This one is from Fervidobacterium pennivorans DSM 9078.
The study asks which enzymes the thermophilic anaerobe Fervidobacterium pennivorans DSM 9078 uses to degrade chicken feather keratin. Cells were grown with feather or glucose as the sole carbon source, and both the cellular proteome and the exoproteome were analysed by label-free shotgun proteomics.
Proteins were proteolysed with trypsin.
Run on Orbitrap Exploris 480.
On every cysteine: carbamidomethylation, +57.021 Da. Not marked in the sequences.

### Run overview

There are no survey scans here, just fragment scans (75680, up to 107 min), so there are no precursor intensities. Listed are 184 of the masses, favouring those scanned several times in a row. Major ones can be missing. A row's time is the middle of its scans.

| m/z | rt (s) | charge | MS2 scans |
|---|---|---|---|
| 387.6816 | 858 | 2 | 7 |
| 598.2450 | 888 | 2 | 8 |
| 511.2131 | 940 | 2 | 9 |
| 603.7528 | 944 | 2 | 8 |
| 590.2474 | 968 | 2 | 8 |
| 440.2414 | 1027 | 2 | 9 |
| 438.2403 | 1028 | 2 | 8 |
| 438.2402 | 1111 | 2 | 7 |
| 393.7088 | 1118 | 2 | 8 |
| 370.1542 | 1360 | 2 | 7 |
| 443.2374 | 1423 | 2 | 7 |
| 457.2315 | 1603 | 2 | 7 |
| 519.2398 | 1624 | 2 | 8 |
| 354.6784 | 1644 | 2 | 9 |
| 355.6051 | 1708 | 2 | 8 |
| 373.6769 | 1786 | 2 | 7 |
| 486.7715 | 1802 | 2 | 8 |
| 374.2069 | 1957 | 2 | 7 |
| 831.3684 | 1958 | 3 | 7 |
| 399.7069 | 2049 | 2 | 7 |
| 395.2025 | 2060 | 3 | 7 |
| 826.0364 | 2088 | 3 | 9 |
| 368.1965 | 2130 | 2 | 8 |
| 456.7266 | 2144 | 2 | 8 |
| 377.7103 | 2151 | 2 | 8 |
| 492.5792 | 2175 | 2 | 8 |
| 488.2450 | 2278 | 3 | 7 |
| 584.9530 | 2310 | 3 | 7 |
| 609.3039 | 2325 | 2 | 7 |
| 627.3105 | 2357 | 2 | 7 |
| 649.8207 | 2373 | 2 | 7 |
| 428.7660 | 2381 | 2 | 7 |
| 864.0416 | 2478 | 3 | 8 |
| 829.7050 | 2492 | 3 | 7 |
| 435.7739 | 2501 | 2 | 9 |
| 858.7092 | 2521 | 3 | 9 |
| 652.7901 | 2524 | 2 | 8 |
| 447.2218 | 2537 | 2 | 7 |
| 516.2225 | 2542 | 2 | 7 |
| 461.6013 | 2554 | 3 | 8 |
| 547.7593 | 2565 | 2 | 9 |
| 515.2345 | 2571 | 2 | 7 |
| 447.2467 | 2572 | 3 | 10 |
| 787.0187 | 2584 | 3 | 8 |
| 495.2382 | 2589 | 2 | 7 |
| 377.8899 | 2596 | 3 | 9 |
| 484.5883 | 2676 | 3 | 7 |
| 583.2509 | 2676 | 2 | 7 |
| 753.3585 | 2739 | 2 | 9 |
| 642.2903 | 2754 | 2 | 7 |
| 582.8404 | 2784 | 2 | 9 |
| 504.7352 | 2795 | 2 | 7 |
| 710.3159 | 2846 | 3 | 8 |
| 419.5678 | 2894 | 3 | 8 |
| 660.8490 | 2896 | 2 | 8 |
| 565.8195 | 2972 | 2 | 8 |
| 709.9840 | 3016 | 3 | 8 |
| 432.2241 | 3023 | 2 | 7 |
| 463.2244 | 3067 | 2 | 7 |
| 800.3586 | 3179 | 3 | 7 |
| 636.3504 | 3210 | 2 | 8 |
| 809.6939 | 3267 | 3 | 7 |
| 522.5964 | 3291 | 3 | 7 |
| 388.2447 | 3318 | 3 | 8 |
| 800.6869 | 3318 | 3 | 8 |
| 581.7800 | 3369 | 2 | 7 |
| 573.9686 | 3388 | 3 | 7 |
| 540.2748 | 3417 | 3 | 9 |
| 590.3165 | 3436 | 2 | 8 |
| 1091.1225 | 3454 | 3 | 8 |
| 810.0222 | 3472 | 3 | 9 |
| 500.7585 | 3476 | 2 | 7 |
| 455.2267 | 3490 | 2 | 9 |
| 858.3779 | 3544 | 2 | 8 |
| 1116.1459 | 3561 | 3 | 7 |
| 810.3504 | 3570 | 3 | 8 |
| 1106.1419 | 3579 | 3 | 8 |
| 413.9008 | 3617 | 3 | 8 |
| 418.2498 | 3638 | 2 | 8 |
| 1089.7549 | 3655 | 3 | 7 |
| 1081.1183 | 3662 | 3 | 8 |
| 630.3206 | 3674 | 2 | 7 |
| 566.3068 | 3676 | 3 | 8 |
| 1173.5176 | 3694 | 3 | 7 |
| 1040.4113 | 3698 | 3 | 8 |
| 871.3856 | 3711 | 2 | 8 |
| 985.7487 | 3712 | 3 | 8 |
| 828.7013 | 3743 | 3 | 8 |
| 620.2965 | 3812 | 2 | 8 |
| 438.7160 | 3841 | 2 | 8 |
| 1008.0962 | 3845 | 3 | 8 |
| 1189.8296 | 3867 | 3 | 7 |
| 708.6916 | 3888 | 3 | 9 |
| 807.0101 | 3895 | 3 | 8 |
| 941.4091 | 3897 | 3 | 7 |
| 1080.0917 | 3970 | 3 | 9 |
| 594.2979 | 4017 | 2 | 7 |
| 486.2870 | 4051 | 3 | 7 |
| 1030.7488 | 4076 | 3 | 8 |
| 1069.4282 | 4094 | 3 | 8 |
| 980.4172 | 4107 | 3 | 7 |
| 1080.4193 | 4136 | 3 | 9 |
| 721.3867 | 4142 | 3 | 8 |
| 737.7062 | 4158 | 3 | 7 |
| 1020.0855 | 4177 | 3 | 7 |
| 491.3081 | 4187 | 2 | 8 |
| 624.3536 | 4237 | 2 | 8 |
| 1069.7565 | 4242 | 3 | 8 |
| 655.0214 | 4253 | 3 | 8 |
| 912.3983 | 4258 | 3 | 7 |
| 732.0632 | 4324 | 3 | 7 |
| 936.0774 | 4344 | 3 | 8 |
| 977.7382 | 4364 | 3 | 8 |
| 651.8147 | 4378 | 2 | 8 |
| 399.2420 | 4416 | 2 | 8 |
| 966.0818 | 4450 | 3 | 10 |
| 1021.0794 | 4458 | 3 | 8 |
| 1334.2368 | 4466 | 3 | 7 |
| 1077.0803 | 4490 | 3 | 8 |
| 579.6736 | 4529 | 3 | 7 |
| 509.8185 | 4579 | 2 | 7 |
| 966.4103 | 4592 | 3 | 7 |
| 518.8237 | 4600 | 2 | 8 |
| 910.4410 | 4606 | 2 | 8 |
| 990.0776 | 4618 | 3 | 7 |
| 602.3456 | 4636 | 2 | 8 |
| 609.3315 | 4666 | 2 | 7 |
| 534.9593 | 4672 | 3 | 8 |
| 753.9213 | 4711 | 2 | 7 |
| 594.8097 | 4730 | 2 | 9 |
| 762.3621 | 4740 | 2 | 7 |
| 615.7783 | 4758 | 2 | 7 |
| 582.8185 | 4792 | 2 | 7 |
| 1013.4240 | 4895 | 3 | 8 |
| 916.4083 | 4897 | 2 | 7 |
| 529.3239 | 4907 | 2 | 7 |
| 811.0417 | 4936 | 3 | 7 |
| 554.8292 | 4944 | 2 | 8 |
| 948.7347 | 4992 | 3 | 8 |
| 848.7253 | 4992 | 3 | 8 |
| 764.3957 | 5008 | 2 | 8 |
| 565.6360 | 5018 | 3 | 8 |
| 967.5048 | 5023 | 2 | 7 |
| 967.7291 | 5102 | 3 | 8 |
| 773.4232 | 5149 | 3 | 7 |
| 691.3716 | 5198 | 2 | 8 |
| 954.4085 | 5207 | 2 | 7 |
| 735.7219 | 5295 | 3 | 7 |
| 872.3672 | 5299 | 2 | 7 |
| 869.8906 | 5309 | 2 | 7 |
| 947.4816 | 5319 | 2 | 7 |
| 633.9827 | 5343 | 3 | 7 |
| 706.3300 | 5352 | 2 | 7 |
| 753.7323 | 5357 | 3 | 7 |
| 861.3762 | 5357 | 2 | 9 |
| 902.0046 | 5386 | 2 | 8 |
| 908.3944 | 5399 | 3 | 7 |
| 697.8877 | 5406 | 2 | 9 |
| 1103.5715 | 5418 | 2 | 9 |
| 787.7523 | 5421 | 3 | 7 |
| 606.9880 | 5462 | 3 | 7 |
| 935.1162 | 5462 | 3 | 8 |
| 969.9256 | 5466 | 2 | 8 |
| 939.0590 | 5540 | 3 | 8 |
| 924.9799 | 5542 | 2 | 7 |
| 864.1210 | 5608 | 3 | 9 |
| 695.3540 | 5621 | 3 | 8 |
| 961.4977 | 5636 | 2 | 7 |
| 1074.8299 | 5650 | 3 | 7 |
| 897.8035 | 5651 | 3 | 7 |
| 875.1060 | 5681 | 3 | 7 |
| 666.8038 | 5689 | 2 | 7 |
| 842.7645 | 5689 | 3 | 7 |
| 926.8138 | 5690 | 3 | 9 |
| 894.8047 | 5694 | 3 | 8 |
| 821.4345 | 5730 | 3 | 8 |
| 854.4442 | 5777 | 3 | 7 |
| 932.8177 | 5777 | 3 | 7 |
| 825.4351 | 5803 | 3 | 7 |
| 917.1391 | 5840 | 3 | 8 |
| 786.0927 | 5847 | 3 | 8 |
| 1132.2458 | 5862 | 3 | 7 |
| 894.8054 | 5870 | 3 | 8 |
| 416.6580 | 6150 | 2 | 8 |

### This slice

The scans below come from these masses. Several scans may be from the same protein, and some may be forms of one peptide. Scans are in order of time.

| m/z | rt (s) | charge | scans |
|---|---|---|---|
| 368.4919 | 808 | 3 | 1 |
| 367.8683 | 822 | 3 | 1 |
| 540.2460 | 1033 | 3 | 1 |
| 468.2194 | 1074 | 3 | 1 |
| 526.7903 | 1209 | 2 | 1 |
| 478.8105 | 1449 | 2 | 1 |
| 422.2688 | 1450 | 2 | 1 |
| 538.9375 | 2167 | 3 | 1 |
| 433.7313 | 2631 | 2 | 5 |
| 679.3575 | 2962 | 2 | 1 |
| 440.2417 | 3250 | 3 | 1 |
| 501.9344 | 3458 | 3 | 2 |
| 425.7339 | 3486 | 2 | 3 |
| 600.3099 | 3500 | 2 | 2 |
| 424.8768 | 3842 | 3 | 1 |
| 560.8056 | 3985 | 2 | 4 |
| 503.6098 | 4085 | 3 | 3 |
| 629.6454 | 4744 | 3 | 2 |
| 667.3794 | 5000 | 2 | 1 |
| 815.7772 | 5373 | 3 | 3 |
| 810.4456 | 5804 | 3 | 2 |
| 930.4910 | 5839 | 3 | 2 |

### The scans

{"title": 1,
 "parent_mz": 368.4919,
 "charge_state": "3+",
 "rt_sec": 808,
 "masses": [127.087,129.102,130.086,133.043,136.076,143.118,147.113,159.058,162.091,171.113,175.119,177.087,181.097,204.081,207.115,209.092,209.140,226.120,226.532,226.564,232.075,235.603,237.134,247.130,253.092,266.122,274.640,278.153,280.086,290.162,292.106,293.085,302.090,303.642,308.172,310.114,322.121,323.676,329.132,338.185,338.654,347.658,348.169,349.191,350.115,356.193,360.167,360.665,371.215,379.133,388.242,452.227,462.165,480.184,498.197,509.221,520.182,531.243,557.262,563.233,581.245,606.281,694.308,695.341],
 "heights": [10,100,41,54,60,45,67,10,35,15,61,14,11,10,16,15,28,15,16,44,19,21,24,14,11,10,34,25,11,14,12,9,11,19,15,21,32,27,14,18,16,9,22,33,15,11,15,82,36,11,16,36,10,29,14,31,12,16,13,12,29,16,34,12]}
What each peak is:
y1-H2O 129.102
y1 147.113
imm(C(cam)) 133.043
y1-NH3 130.086
y3 349.191
y4 509.221
b5-H2O 480.184
y2 278.153
b3 310.114
y5(2+) 303.642
y5 606.281
b5 498.197
b3-H2O 292.106
b4-H2O 379.133
Best candidate: GDHSTPCAMK - 99%
From: Probable 2,3-bisphosphoglycerate-independent phosphoglycerate mutase (apgM, H9UC07)

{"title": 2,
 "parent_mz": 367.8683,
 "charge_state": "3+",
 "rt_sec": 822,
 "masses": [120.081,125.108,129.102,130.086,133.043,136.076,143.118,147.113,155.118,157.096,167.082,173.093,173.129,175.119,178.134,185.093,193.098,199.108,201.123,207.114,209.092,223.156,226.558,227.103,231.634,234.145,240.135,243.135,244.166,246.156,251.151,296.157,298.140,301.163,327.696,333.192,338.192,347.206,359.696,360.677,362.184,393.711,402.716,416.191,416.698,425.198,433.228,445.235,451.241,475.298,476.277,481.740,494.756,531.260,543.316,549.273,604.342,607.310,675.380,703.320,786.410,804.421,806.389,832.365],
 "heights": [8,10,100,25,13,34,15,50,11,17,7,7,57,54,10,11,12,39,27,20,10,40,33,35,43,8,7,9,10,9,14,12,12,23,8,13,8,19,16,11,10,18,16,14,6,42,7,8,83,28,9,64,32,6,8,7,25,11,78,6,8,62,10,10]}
What each peak is:
y8(2+) 451.241
y6 675.380
y7 804.421
a2 173.129
y1 175.119
y9(2+) 494.756
y4 475.298
b2 201.123
y5 604.342
y8(3+) 301.163
y3 347.206
y7-H2O(2+) 393.711
y7(2+) 402.716
PEA internal 298.140
y2 246.156
y6(2+) 338.192
y7-H2O 786.410
Best candidate: LSPEAEKTAR - 99%
From: Probable 2,3-bisphosphoglycerate-independent phosphoglycerate mutase (apgM, H9UC07)

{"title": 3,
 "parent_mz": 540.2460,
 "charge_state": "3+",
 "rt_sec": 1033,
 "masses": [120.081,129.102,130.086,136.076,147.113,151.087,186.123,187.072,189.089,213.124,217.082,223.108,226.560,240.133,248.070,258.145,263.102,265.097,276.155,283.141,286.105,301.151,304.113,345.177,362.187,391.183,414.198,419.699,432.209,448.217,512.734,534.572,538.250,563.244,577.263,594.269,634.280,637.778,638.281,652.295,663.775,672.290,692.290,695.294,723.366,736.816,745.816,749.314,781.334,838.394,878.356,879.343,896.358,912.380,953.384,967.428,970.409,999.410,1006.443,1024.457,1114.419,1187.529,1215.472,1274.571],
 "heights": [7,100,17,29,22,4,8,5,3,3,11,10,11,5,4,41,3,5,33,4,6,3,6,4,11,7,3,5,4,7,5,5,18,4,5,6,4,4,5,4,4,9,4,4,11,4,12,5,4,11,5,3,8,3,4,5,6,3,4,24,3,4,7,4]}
What each peak is:
y1-H2O 129.102
y2-H2O 258.145
y2 276.155
imm(Y) 136.076
y9 1024.457
y1 147.113
y4 538.250
y1-NH3 130.086
y13(2+) 745.816
y6 723.366
y7 838.394
y6(2+) 362.187
TD internal 217.082
b12(2+) 672.290
b8 896.358
GK internal 186.123
imm(F) 120.081
y3 391.183
DGKF internal 448.217
TDS internal 304.113
TDS-H2O internal 286.105
y10(2+) 594.269
y11(2+) isotope 638.281
y8 967.428
y9(2+) 512.734
GE internal 187.072
precursor-NH3(3+) 534.572
y7(2+) 419.699
b5-H2O 577.263
b8-H2O 878.356
b13(2+) 736.816
y12(2+) 695.294
b9 953.384
y9-H2O 1006.443
b6 652.295
b6-H2O 634.280
b7 781.334
b4 432.209
b3 345.177
y10 1187.529
y11(2+) 637.778
b12-NH3(2+) 663.775
b2-NH3 213.124
b4-H2O 414.198
TD-CO internal 189.089
DGK internal 301.151
b8-NH3 879.343
FD internal 263.102
Best candidate: KTDSYGEDGKFDEK - 99%
From: Probable 2,3-bisphosphoglycerate-independent phosphoglycerate mutase (apgM, H9UC07)

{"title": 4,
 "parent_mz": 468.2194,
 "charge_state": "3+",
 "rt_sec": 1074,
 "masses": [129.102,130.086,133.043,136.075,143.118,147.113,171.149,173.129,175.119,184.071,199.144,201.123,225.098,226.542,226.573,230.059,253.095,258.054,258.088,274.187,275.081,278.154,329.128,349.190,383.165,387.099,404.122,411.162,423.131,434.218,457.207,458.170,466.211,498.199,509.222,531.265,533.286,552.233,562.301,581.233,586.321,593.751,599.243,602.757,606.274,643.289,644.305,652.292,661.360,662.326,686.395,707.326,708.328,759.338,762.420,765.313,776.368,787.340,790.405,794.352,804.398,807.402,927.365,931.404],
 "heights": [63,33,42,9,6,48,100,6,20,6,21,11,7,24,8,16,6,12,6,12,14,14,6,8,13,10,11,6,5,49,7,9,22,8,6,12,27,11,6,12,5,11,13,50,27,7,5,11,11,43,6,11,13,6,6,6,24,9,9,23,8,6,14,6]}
Against scan 1, this peptide measures about 299.18 Da heavier. Recurring here: scan 1's y1, y2, y3, y4 and y5.
What each peak is:
a2 171.149
y1-H2O 129.102
y11(2+) 602.757
y1 147.113
imm(C(cam)) 133.043
y1-NH3 130.086
y5 606.274
y7 794.352
y8(2+) 466.211
b2 199.144
y2 278.154
y6 707.326
y11-H2O(2+) 593.751
y12(2+) 652.292
y10(2+) 552.233
y3 349.190
y8-H2O(2+) 457.207
y12-H2O(2+) 643.289
TGDH internal 411.162
y8 931.404
y4 509.222
PCA internal 329.128
Best candidate: VVTGDHSTPCAMK - 99%
From: Probable 2,3-bisphosphoglycerate-independent phosphoglycerate mutase (apgM, H9UC07)

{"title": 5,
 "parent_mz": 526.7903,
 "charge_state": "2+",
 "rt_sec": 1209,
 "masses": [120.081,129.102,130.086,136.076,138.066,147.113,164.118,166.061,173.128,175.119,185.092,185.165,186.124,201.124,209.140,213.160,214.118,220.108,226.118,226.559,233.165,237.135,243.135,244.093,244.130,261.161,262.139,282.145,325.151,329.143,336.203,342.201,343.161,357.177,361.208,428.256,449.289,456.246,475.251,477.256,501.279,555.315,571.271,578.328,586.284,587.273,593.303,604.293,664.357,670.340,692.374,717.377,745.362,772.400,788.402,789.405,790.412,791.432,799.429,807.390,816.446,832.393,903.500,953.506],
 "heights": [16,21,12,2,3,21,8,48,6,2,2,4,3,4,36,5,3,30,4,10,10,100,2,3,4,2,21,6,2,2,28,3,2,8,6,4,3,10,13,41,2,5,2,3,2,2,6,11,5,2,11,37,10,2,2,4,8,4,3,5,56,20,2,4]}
What each peak is:
b2 237.135
y7 816.446
y8(2+) 477.256
y6 717.377
a2 209.140
b3 336.203
y2 262.139
y1 147.113
y1-H2O 129.102
y4 475.251
y1-NH3 130.086
b6 692.374
y5 604.293
VIEN internal 456.246
IEN internal 357.177
y3 361.208
VI internal 213.160
VI-CO internal 185.165
y8 953.506
y2-H2O 244.130
b5 578.328
EN internal 244.093
b4 449.289
NV-CO internal 186.124
NV internal 214.118
VIE internal 342.201
IE internal 243.135
y5-H2O 586.284
ENV internal 343.161
NVD internal 329.143
y5-NH3 587.273
ENV-H2O internal 325.151
Best candidate: VHVIENVDK - 99%
From: Probable 2,3-bisphosphoglycerate-independent phosphoglycerate mutase (apgM, H9UC07)

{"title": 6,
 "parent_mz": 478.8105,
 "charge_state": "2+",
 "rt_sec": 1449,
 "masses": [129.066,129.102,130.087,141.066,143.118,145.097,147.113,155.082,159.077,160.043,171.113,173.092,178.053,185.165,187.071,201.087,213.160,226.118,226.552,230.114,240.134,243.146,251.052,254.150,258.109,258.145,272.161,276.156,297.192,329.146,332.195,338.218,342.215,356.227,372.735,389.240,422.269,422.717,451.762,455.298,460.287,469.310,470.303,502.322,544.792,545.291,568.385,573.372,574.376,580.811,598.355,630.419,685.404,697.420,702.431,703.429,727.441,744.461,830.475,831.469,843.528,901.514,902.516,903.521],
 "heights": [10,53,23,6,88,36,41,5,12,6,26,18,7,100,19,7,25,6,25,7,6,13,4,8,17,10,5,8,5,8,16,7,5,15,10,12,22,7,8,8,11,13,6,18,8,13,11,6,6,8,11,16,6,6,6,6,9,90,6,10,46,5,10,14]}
What each peak is:
a2 185.165
y6 744.461
y1-H2O 129.102
y7 843.528
y1 147.113
b2 213.160
y1-NH3 130.087
y7(2+) 422.269
y4 502.322
y5 630.419
NKL internal 356.227
NK internal 243.146
NKLL internal 469.310
y3 389.240
b5 568.385
y2-H2O 258.145
y6(2+) 372.735
y6-NH3 727.441
y2 276.156
b4 455.298
VNK internal 342.215
Best candidate: IVNKLLEK - 99%
From: Probable 2,3-bisphosphoglycerate-independent phosphoglycerate mutase (apgM, H9UC07)

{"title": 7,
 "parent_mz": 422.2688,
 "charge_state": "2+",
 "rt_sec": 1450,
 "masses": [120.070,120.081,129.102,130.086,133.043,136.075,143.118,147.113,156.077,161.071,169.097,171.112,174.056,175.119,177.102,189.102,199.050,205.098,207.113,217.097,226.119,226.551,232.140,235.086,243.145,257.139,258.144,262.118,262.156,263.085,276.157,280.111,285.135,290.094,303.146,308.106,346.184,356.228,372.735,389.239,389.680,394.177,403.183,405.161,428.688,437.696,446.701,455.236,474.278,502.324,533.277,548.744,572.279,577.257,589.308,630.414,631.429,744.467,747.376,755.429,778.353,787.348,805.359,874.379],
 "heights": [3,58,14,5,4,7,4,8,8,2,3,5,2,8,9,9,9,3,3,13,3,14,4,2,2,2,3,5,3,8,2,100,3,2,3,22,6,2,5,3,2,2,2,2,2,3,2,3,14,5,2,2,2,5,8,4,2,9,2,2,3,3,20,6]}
Compared with scan 6, the neutral mass is about 113.08 Da lighter. Recurring here: that scan's y1, y2, y3, y4, y5, y6 and y6(2+).
What each peak is:
y1-H2O 129.102
y6 744.467
y1 147.113
y1-NH3 130.086
y6(2+) 372.735
y4 502.324
y5 630.414
y3 389.239
y2-H2O 258.144
y2 276.157
Best candidate: VNKLLEK - 90%
From: Probable 2,3-bisphosphoglycerate-independent phosphoglycerate mutase (apgM, H9UC07)

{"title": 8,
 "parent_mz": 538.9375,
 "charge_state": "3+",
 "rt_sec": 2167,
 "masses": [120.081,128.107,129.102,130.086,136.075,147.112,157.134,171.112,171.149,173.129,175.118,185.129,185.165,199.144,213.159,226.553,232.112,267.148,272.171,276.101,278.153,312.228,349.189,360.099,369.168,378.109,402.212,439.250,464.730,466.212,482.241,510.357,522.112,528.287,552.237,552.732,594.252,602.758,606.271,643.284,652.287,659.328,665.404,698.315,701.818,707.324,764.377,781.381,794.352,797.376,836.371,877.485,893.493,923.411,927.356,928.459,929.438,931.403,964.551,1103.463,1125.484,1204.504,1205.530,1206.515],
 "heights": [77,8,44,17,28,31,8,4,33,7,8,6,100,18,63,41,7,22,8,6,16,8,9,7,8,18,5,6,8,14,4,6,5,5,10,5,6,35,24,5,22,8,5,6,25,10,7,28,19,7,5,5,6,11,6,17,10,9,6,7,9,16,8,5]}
Relative to scan 4, the neutral mass is about 212.15 Da heavier. Shared peaks include that scan's y5, y6, y7, y8, y8(2+), y10(2+), y11(2+) and y12(2+).
What each peak is:
a2 185.165
b2 213.159
y1-H2O 129.102
y11(2+) 602.758
VV-CO internal 171.149
y1 147.112
y13(2+) 701.818
y5 606.271
y12(2+) 652.287
y7 794.352
VV internal 199.144
y1-NH3 130.086
y2 278.153
y11 1204.504
y8(2+) 466.212
y6 707.324
y10(2+) 552.237
y8 931.403
y3 349.189
b3 312.228
y10 1103.463
y11-NH3(2+) 594.252
y12-H2O(2+) 643.284
Best candidate: VLVVTGDHSTPCAMK - 99%
From: Probable 2,3-bisphosphoglycerate-independent phosphoglycerate mutase (apgM, H9UC07)

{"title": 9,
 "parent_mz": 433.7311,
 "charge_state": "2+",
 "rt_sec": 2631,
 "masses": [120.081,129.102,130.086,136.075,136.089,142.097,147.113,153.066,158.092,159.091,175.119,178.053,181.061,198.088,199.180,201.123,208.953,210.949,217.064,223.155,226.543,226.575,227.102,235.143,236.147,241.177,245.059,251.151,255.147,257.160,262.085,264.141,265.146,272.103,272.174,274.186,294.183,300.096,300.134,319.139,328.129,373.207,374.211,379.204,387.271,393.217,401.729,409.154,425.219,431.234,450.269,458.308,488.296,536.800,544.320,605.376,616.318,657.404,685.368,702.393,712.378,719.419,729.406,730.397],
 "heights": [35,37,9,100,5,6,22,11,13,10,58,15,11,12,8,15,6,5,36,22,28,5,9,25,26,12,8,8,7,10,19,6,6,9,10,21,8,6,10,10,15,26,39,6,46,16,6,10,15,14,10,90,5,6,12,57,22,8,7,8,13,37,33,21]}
What each peak is:
y4 458.308
y1 175.119
y5 605.376
y3 387.271
y6 719.419
imm(F) 120.081
y2 274.186
b2 262.085
precursor-NH3(2+) 425.219
y1-NH3 158.092
b2-CH4SO 198.088
b3 409.154
y2-NH3 257.160
b2-NH3 245.059
y6-NH3 702.393
precursor-CH4SO(2+) 401.729
Best candidate: M[+15.9949]NFALVR - 99%
From: Probable 2,3-bisphosphoglycerate-independent phosphoglycerate mutase (apgM, H9UC07)

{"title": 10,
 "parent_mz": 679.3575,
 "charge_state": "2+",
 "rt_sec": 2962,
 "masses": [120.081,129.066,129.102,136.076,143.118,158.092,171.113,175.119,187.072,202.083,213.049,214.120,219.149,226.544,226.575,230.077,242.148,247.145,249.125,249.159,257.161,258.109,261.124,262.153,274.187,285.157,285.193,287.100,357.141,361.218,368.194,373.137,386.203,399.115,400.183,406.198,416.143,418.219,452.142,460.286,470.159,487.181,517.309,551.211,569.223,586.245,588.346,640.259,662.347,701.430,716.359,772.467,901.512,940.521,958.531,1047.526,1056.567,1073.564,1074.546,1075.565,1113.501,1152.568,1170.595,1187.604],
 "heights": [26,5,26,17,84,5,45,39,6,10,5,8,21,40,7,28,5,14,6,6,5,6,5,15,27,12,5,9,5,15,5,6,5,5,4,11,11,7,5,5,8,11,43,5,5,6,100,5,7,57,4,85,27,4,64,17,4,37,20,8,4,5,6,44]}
What each peak is:
y6 588.346
y8 772.467
a2 143.118
y10 958.531
y7 701.430
b2 171.113
y12 1187.604
y5 517.309
y1 175.119
y11 1073.564
ND internal 230.077
y9 901.512
y3 361.218
y2 262.153
b3 285.157
NDGE internal 416.143
ND-CO internal 202.083
NDG internal 287.100
VN internal 214.120
GEA internal 258.109
b6 586.245
DGEA internal 373.137
GE internal 187.072
a3 257.161
b6-NH3 569.223
AG internal 129.066
y1-NH3 158.092
y4 460.286
IAG internal 242.148
b7-NH3 640.259
b4 400.183
y10-H2O 940.521
Best candidate: AVNDGEAIAGVVSR - 99%
From: Periplasmic component of amino acid ABC-type transporter/signal transduction system (Ferpe_1881, H9UEI7)

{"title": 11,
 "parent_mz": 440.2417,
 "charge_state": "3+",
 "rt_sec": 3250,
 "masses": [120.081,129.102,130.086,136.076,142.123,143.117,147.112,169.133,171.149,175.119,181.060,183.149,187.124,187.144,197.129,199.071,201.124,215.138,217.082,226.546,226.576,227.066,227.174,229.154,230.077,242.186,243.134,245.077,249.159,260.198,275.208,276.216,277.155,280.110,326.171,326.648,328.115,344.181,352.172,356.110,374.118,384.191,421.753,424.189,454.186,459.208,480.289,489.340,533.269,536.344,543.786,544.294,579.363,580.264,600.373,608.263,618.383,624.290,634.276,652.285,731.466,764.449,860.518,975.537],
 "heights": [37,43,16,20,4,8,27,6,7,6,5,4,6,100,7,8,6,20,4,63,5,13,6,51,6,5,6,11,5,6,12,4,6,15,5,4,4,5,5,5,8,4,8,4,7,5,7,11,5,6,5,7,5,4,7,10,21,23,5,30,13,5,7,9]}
What each peak is:
a2 187.144
y1-H2O 129.102
y1 147.112
y5 618.383
b2 215.138
y1-NH3 130.086
y6 731.466
y2 275.208
y4 489.340
y8 975.537
y7-H2O(2+) 421.753
EDE internal 374.118
b2-H2O 197.129
y5-H2O 600.373
y9-H2O(2+) 543.786
EDE-H2O internal 356.110
b3 344.181
b4 459.208
b3-H2O 326.171
Best candidate: TIEDEIETLKK - 99%
From: Probable 2,3-bisphosphoglycerate-independent phosphoglycerate mutase (apgM, H9UC07)

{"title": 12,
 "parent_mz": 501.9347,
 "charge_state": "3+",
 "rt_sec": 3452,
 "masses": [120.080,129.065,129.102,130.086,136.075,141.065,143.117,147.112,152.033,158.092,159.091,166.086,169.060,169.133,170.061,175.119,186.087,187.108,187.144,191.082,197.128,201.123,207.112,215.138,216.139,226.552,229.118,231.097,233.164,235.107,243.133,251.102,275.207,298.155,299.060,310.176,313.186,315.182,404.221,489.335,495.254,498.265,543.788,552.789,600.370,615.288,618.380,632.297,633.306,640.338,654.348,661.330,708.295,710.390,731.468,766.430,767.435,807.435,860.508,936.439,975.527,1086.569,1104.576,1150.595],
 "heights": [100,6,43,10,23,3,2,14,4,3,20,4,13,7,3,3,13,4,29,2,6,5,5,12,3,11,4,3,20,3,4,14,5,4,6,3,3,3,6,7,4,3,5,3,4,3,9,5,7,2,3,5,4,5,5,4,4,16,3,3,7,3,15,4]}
Compared with scan 11, the neutral mass is about 185.08 Da heavier. Recurring here: scan 11's y1, y2, y4, y5, y6 and y8.
What each peak is:
y1-H2O 129.102
y9 1104.576
y1 147.112
b2-NH3 169.060
b2 186.087
y1-NH3 130.086
y5 618.380
y8 975.527
y4 489.335
y9-H2O(2+) 543.788
y2 275.207
y6 731.468
y5-H2O 600.370
y9-H2O 1086.569
y9(2+) 552.789
y7 860.508
a2 158.092
Best candidate: GQTIEDEIETLKK - 99%
From: Probable 2,3-bisphosphoglycerate-independent phosphoglycerate mutase (apgM, H9UC07)

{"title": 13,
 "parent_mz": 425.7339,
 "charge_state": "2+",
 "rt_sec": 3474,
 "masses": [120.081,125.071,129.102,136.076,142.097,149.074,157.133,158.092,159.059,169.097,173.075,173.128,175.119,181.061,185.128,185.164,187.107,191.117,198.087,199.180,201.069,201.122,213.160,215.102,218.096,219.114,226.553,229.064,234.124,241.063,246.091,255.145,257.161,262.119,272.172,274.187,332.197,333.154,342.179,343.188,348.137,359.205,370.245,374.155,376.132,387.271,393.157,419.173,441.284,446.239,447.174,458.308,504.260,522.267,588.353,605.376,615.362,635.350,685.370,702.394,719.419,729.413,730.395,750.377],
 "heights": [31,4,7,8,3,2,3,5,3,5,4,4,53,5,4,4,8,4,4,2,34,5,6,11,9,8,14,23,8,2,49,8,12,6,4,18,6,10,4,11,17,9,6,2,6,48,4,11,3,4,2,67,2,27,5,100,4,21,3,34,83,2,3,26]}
Against scan 9, this peptide measures about 15.99 Da lighter. Recurring here: that scan's y1, y2, y3, y4, y5 and y6. Moved by the same mass: scan 9's b2 to 246.091, b3 to 393.157.
What each peak is:
y5 605.376
y6 719.419
y4 458.308
y1 175.119
b2 246.091
y3 387.271
y6-NH3 702.394
imm(F) 120.081
b2-NH3 229.064
y2 274.187
y2-NH3 257.161
NFA internal 333.154
a2 218.096
FA internal 219.114
NF-CO internal 234.124
LV internal 213.160
y3-NH3 370.245
NF internal 262.119
FAL internal 332.197
b3-NH3 376.132
y1-NH3 158.092
y5-NH3 588.353
b3 393.157
AL internal 185.128
FA-CO internal 191.117
LV-CO internal 185.164
NFAL internal 446.239
AL-CO internal 157.133
y4-NH3 441.284
b4-NH3 447.174
Best candidate: MNFALVR - 99%
From: Probable 2,3-bisphosphoglycerate-independent phosphoglycerate mutase (apgM, H9UC07)

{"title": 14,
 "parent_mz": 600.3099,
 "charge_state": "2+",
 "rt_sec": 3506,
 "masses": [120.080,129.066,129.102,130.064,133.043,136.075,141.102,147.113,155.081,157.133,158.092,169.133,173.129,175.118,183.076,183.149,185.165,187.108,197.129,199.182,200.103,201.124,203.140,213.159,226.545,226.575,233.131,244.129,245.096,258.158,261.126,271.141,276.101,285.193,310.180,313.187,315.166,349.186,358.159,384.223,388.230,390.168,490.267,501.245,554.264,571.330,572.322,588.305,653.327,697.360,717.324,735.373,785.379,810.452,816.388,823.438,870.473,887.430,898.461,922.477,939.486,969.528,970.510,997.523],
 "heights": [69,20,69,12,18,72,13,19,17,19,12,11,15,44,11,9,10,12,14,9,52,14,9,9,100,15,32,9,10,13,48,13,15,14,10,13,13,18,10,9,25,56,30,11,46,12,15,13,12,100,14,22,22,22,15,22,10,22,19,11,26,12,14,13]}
What each peak is:
imm(Y) 136.075
y1-H2O 129.102
b3 200.103
y4 554.264
y4-CH4SO 490.267
y7 887.430
y7-CH4SO 823.438
b2 129.066
y1 147.113
y6 816.388
a4 285.193
y5 717.324
b4 313.187
y5-CH4SO 653.327
y2 310.180
b5 384.223
Best candidate: AGAIAVYPM[+15.9949]YK - 75%; else something unlisted - 25%
From: Probable 2,3-bisphosphoglycerate-independent phosphoglycerate mutase (apgM, H9UC07), if the peptide is right

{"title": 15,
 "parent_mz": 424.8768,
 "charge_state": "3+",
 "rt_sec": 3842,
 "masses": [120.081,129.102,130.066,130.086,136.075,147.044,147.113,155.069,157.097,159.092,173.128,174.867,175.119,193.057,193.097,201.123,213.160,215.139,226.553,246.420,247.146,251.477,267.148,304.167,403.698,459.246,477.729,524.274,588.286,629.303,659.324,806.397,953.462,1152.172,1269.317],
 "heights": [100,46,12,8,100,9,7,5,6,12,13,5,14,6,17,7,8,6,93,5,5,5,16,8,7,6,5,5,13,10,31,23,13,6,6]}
What each peak is:
imm(Y) 136.075
imm(F) 120.081
GV-CO internal 129.102
y5 659.324
y6 806.397
a2 193.097
y1 175.119
y7 953.462
y4 588.286
GVF internal 304.167
y6(2+) 403.698
y3 459.246
GV internal 157.097
VF internal 247.146
Best candidate: YGVFFAEHFR - 99%
From: Periplasmic component of amino acid ABC-type transporter/signal transduction system (Ferpe_1881, H9UEI7)

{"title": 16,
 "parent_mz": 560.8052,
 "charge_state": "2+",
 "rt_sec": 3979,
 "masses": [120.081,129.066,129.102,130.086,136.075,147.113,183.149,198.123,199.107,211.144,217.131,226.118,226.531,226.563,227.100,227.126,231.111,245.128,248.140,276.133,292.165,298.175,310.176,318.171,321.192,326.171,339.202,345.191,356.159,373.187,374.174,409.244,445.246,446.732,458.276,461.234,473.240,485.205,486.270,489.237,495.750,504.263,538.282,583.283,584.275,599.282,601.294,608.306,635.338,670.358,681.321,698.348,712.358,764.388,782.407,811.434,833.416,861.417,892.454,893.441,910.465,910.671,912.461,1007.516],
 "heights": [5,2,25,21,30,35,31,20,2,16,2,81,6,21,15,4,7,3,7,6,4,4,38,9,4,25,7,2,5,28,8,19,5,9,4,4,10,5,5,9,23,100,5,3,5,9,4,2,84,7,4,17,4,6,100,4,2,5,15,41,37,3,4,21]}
What each peak is:
y6 782.407
y8(2+) 504.263
y5 635.338
PQ internal 226.118
y7-NH3 893.441
y2 310.176
y7 910.465
y1 147.113
a2 183.149
imm(Y) 136.075
PQF internal 373.187
y1-H2O 129.102
PEV internal 326.171
y8-NH3(2+) 495.750
y8 1007.516
y1-NH3 130.086
PQ-CO internal 198.123
y3 409.244
PQFPEV internal 698.348
b2 211.144
y7-H2O 892.454
FPEV internal 473.240
y7-H2O(2+) 446.732
PEVY internal 489.237
PQFPE internal 599.282
y5(2+) 318.171
QF-CO internal 248.140
b3 339.202
QF internal 276.133
b4 486.270
y4 538.282
imm(F) 120.081
y2-H2O 292.165
a4 458.276
b6 712.358
b7 811.434
b3-H2O 321.192
FP internal 245.128
FP-CO internal 217.131
Best candidate: LPQFPEVYK - 99%
From: Probable 2,3-bisphosphoglycerate-independent phosphoglycerate mutase (apgM, H9UC07)

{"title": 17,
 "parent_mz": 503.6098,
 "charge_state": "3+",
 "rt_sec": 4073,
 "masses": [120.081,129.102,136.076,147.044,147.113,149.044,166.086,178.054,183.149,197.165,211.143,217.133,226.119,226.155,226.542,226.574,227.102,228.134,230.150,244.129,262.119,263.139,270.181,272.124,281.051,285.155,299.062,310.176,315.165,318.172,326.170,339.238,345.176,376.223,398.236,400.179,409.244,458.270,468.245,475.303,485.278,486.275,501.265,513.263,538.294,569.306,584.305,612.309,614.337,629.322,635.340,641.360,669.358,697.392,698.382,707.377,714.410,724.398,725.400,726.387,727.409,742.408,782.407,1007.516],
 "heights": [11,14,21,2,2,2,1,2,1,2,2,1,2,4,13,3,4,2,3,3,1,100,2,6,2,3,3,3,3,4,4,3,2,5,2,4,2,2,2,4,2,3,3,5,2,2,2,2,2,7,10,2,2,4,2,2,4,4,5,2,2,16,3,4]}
Against scan 16, this peptide measures about 388.21 Da heavier. Recurring here: scan 16's y1, y2, y3, y4, y5, y5(2+), y6 and y8. Shifted by that mass: scan 16's b3 to 727.409 (b6 here).
What each peak is:
imm(Y) 136.076
y1-H2O 129.102
imm(F) 120.081
y5 635.340
y5(2+) 318.172
PEV internal 326.170
y8 1007.516
y2 310.176
b8(2+) 486.275
PKL internal 339.238
y6 782.407
y3 409.244
b6 727.409
y1 147.113
b4-NH3 485.278
y4 538.294
Best candidate: YPKLPQFPEVYK - 99%
From: Probable 2,3-bisphosphoglycerate-independent phosphoglycerate mutase (apgM, H9UC07)

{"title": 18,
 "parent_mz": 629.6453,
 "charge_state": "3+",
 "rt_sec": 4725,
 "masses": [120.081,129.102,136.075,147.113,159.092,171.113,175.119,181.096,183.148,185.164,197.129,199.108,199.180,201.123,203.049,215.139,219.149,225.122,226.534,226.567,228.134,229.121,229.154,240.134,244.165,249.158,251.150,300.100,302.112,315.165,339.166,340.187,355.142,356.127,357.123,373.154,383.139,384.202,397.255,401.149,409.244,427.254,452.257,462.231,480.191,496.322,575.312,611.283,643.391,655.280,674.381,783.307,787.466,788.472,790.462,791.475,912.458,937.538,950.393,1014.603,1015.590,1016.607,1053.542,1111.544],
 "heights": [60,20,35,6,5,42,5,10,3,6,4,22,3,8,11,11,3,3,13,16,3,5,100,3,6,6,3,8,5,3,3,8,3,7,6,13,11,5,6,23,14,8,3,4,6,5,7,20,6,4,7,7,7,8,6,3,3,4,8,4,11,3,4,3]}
What each peak is:
imm(F) 120.081
imm(Y) 136.075
y1-H2O 129.102
b7 950.393
y5 643.391
y3 397.255
y1 147.113
y6 790.462
FVH internal 384.202
y4 496.322
imm(W) 159.092
b5-NH3 655.280
y7 937.538
b2-H2O 240.134
Best candidate: KEWNNYDFFFVHIK - 90%
From: Probable 2,3-bisphosphoglycerate-independent phosphoglycerate mutase (apgM, H9UC07)
Likely also present: ELGGLLVIGTER, 2+, precursor 628.86. Ions: y1 175.119, y4 462.231, y5 575.312, y6 674.381, y7 787.466

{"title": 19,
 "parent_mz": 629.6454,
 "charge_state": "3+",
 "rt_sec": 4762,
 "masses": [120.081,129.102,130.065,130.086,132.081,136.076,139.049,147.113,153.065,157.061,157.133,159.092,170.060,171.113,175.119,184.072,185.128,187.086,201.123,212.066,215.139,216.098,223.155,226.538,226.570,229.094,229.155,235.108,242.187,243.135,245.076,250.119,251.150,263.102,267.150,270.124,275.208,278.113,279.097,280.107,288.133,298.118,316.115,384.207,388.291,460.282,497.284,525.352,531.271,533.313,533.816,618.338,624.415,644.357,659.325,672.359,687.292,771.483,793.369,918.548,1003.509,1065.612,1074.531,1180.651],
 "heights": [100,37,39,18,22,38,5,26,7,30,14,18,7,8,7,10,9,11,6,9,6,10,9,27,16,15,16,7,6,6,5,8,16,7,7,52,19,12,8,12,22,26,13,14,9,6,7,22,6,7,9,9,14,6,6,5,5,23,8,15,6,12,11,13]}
What each peak is:
imm(F) 120.081
imm(Y) 136.076
y1-H2O 129.102
y1 147.113
b2-H2O 298.118
y6 771.483
y4 525.352
a2 288.133
y2 275.208
imm(W) 159.092
y1-NH3 130.086
HI internal 251.150
y7 918.548
NN internal 229.094
y5 624.415
y9 1180.651
y8 1065.612
NY internal 278.113
y8(2+) isotope 533.816
HI-CO internal 223.155
y3 388.291
NY-CO internal 250.119
YD internal 279.097
y8(2+) 533.313
FVHI internal 497.284
DF-CO internal 235.108
DF internal 263.102
FFVH internal 531.271
IK internal 242.187
y10(2+) 672.359
Best candidate: EWNNYDFFFVHIKK - 99%
From: Probable 2,3-bisphosphoglycerate-independent phosphoglycerate mutase (apgM, H9UC07)

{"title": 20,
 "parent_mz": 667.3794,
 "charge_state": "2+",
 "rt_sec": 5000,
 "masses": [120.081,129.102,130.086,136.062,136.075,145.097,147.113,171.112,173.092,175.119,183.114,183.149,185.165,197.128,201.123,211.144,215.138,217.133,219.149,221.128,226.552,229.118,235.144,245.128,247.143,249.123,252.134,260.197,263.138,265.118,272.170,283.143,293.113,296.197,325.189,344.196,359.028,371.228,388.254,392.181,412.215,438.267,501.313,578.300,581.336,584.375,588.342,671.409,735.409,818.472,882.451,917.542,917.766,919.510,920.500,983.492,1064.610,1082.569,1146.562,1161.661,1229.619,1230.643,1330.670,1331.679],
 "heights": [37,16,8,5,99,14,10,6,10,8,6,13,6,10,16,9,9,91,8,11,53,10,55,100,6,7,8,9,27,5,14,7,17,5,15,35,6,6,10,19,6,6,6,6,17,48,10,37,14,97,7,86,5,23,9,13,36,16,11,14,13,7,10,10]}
What each peak is:
y7 818.472
y8 917.542
y5 584.375
imm(F) 120.081
y6 671.409
y9 1064.610
PFV internal 344.196
y10(2+) 581.336
y1-H2O 129.102
PVQ internal 325.189
y10 1161.661
a2 145.097
y3 388.254
y1 147.113
b2 173.092
y2 260.197
b3-H2O 252.134
y1-NH3 130.086
PVQL internal 438.267
y3-NH3 371.228
SPVQ internal 412.215
Best candidate: ATPFVFSPVQLK - 99%
From: Periplasmic component of amino acid ABC-type transporter/signal transduction system (Ferpe_1881, H9UEI7)
Likely also present: VYEVLTFYTM[+15.9949]FSTKPR, 3+, precursor 666.67. Ions: y1 175.119, b2 263.138, y2 272.170, b3 392.181, y4 501.313, y5 588.342, y6 735.409, y7 882.451, y8 983.492, y9 1146.562

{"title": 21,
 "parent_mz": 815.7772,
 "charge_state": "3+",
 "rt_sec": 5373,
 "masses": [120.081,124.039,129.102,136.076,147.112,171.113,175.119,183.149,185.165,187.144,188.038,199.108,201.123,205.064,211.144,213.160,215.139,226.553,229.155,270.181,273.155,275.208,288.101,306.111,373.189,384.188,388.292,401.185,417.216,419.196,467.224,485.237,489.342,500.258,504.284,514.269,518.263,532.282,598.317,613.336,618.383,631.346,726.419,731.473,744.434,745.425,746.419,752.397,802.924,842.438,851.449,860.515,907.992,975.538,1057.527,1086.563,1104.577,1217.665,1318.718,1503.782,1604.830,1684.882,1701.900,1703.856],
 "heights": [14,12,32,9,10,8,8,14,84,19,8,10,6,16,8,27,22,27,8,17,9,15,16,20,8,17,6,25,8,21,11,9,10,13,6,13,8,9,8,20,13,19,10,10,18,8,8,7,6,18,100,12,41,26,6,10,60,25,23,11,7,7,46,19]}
Against scan 12, this peptide measures about 941.53 Da heavier. The peaks in common include scan 12's y1, y2, y4, y5, y6, y7, y8 and y9.
What each peak is:
y15(2+) 851.449
a2 185.165
y9 1104.577
y15 1701.900
y16(2+) 907.992
y1-H2O 129.102
b2 213.160
y8 975.538
y10 1217.665
y11 1318.718
TI internal 215.139
GM[+15.9949]TI internal 419.196
GM[+15.9949]T internal 306.111
b6-H2O 613.336
TI-CO internal 187.144
b6 631.346
y15-H2O(2+) 842.438
b7 744.434
PTGQ internal 384.188
b3 270.181
GM[+15.9949]T-H2O internal 288.101
GM[+15.9949] internal 205.064
y2 275.208
IP-CO internal 183.149
b5-H2O 500.258
y5 618.383
y7 860.515
y13 1503.782
y9-H2O 1086.563
y1 147.112
y6 731.473
y4 489.342
b7-H2O 726.419
PT internal 199.108
PTGQT internal 485.237
b5 518.263
IP internal 211.144
PT-CO internal 171.113
PTGQTI internal 598.317
b4 417.216
y15-NH3 1684.882
y13(2+) 752.397
y14 1604.830
y3 388.292
y14(2+) 802.924
Best candidate: LVGM[+15.9949]TIIPTGQTIEDEIETLKK - 99%
From: Probable 2,3-bisphosphoglycerate-independent phosphoglycerate mutase (apgM, H9UC07)

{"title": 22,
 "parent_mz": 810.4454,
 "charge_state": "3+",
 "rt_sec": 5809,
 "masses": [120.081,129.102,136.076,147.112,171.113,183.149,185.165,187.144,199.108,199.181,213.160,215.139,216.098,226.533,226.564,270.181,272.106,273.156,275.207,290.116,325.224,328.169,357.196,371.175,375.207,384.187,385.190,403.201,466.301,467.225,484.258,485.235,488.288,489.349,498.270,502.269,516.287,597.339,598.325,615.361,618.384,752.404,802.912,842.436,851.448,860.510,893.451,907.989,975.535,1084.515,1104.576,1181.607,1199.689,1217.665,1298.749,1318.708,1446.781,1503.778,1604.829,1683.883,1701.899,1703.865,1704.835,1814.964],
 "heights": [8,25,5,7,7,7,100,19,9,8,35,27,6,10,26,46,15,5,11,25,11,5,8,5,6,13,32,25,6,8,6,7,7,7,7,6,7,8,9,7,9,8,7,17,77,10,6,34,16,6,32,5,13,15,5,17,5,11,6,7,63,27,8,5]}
Compared with scan 21, this peptide measures about 16.00 Da lighter. Recurring here: that scan's y11, y13, y13(2+), y14, y14(2+), y15, y15(2+) and y16(2+). Shifted by that mass: scan 21's b5 to 502.269, b6 to 615.361.
What each peak is:
a2 185.165
y15(2+) 851.448
y15 1701.899
b3 270.181
b2 213.160
y16(2+) 907.989
y9 1104.576
TI internal 215.139
GMT internal 290.116
y1-H2O 129.102
GMTI internal 403.201
TI-CO internal 187.144
y11 1318.708
y15-H2O(2+) 842.436
y8 975.535
y10 1217.665
GMT-H2O internal 272.106
PTGQ internal 384.187
y13 1503.778
y2 275.207
y7 860.510
PT internal 199.108
y5 618.384
b6-H2O 597.339
y13(2+) 752.404
b6 615.361
y15-H2O 1683.883
PTGQT internal 485.235
y1 147.112
PT-CO internal 171.113
y14(2+) 802.912
y14 1604.829
b5-H2O 484.258
b5 502.269
y16 1814.964
y12 1446.781
Best candidate: LVGMTIIPTGQTIEDEIETLKK - 99%
From: Probable 2,3-bisphosphoglycerate-independent phosphoglycerate mutase (apgM, H9UC07)

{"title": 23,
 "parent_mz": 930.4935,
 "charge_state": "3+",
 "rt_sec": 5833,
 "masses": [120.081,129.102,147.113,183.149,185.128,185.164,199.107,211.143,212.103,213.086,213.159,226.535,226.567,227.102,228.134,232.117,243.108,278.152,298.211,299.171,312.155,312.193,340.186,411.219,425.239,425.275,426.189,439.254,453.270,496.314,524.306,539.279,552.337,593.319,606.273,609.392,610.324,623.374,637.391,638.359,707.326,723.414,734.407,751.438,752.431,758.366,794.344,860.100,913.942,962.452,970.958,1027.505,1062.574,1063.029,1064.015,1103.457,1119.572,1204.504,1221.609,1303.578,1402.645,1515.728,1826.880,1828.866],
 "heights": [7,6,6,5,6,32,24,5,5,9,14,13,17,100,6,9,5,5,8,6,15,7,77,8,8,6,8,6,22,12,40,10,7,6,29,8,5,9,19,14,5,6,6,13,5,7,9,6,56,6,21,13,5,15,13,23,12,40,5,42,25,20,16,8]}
What each peak is:
PE internal 227.102
IPE internal 340.186
y17(2+) 913.942
y12 1303.578
PEILA internal 524.306
y11 1204.504
a2 185.164
y5 606.273
y13 1402.645
TP internal 199.107
y10 1103.457
IPEI internal 453.270
y18(2+) 970.958
y14 1515.728
PEILAL internal 637.391
y17 1826.880
y20(2+) 1063.029
PDV internal 312.155
b2 213.159
y19(2+) 1027.505
y21(2+) 1119.572
PD internal 213.086
y7 794.344
PDVLVV internal 623.374
ILA internal 298.211
PDVL internal 425.239
y14(2+) 758.366
b5 552.337
LN internal 228.134
y1-H2O 129.102
b4 439.254
y1 147.113
LA internal 185.128
ALN internal 299.171
y18-NH3(2+) 962.452
y2 278.152
y6 707.326
IP internal 211.143
NP internal 212.103
IP-CO internal 183.149
Best candidate: VIPEILALNPDVLVVTGDHSTPCAMK - 50%; else VLPEILALNPDVLVVTGDHSTPCAMK - 50%
The sequence fits with Ile and with Leu.
From: Probable 2,3-bisphosphoglycerate-independent phosphoglycerate mutase (apgM, H9UC07)

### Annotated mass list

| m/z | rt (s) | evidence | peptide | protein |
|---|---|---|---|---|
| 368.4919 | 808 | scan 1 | GDHSTPCAMK | apgM |
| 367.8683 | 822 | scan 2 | LSPEAEKTAR | apgM |
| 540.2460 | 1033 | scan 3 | KTDSYGEDGKFDEK | apgM |
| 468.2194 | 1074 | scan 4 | VVTGDHSTPCAMK | apgM |
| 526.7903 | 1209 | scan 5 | VHVIENVDK | apgM |
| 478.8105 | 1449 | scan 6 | IVNKLLEK | apgM |
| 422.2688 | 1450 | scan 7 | VNKLLEK | apgM |
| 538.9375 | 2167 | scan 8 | VLVVTGDHSTPCAMK | apgM |
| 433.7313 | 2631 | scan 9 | M[+15.9949]NFALVR | apgM |
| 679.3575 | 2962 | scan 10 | AVNDGEAIAGVVSR | Periplasmic component of amino acid ABC-type transporter/signal transduction system (H9UEI7) |
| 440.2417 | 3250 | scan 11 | TIEDEIETLKK | apgM |
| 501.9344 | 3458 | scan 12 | GQTIEDEIETLKK | apgM |
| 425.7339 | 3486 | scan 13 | MNFALVR | apgM |
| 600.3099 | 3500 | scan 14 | AGAIAVYPM[+15.9949]YK (uncertain) | apgM, if the peptide is right |
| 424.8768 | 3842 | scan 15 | YGVFFAEHFR | Periplasmic component of amino acid ABC-type transporter/signal transduction system (H9UEI7) |
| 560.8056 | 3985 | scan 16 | LPQFPEVYK | apgM |
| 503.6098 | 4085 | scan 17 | YPKLPQFPEVYK | apgM |
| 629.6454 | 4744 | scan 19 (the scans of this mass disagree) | EWNNYDFFFVHIKK | apgM |
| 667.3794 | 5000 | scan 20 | ATPFVFSPVQLK | Periplasmic component of amino acid ABC-type transporter/signal transduction system (H9UEI7) |
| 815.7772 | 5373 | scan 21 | LVGM[+15.9949]TIIPTGQTIEDEIETLKK | apgM |
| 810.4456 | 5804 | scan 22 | LVGMTIIPTGQTIEDEIETLKK | apgM |
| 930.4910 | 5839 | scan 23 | VIPEILALNPDVLVVTGDHSTPCAMK (I or L uncertain) | apgM |

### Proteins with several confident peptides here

- Scans 1, 2, 3, 4, 5, 6, 7, 8, 9, 11, 12, 13, 16, 17, 18, 19, 21, 22 and 23: 17 peptides of Probable 2,3-bisphosphoglycerate-independent phosphoglycerate mutase (apgM, H9UC07). These scans cover residues 194-211, 222-228, 233-244 and 262-345 of its 403 residues. Scan 14 may belong here too.
- Scans 10, 15 and 20: 3 peptides of Periplasmic component of amino acid ABC-type transporter/signal transduction system (Ferpe_1881, H9UEI7). These scans cover residues 162-175, 190-201 and 376-385 of its 440 residues.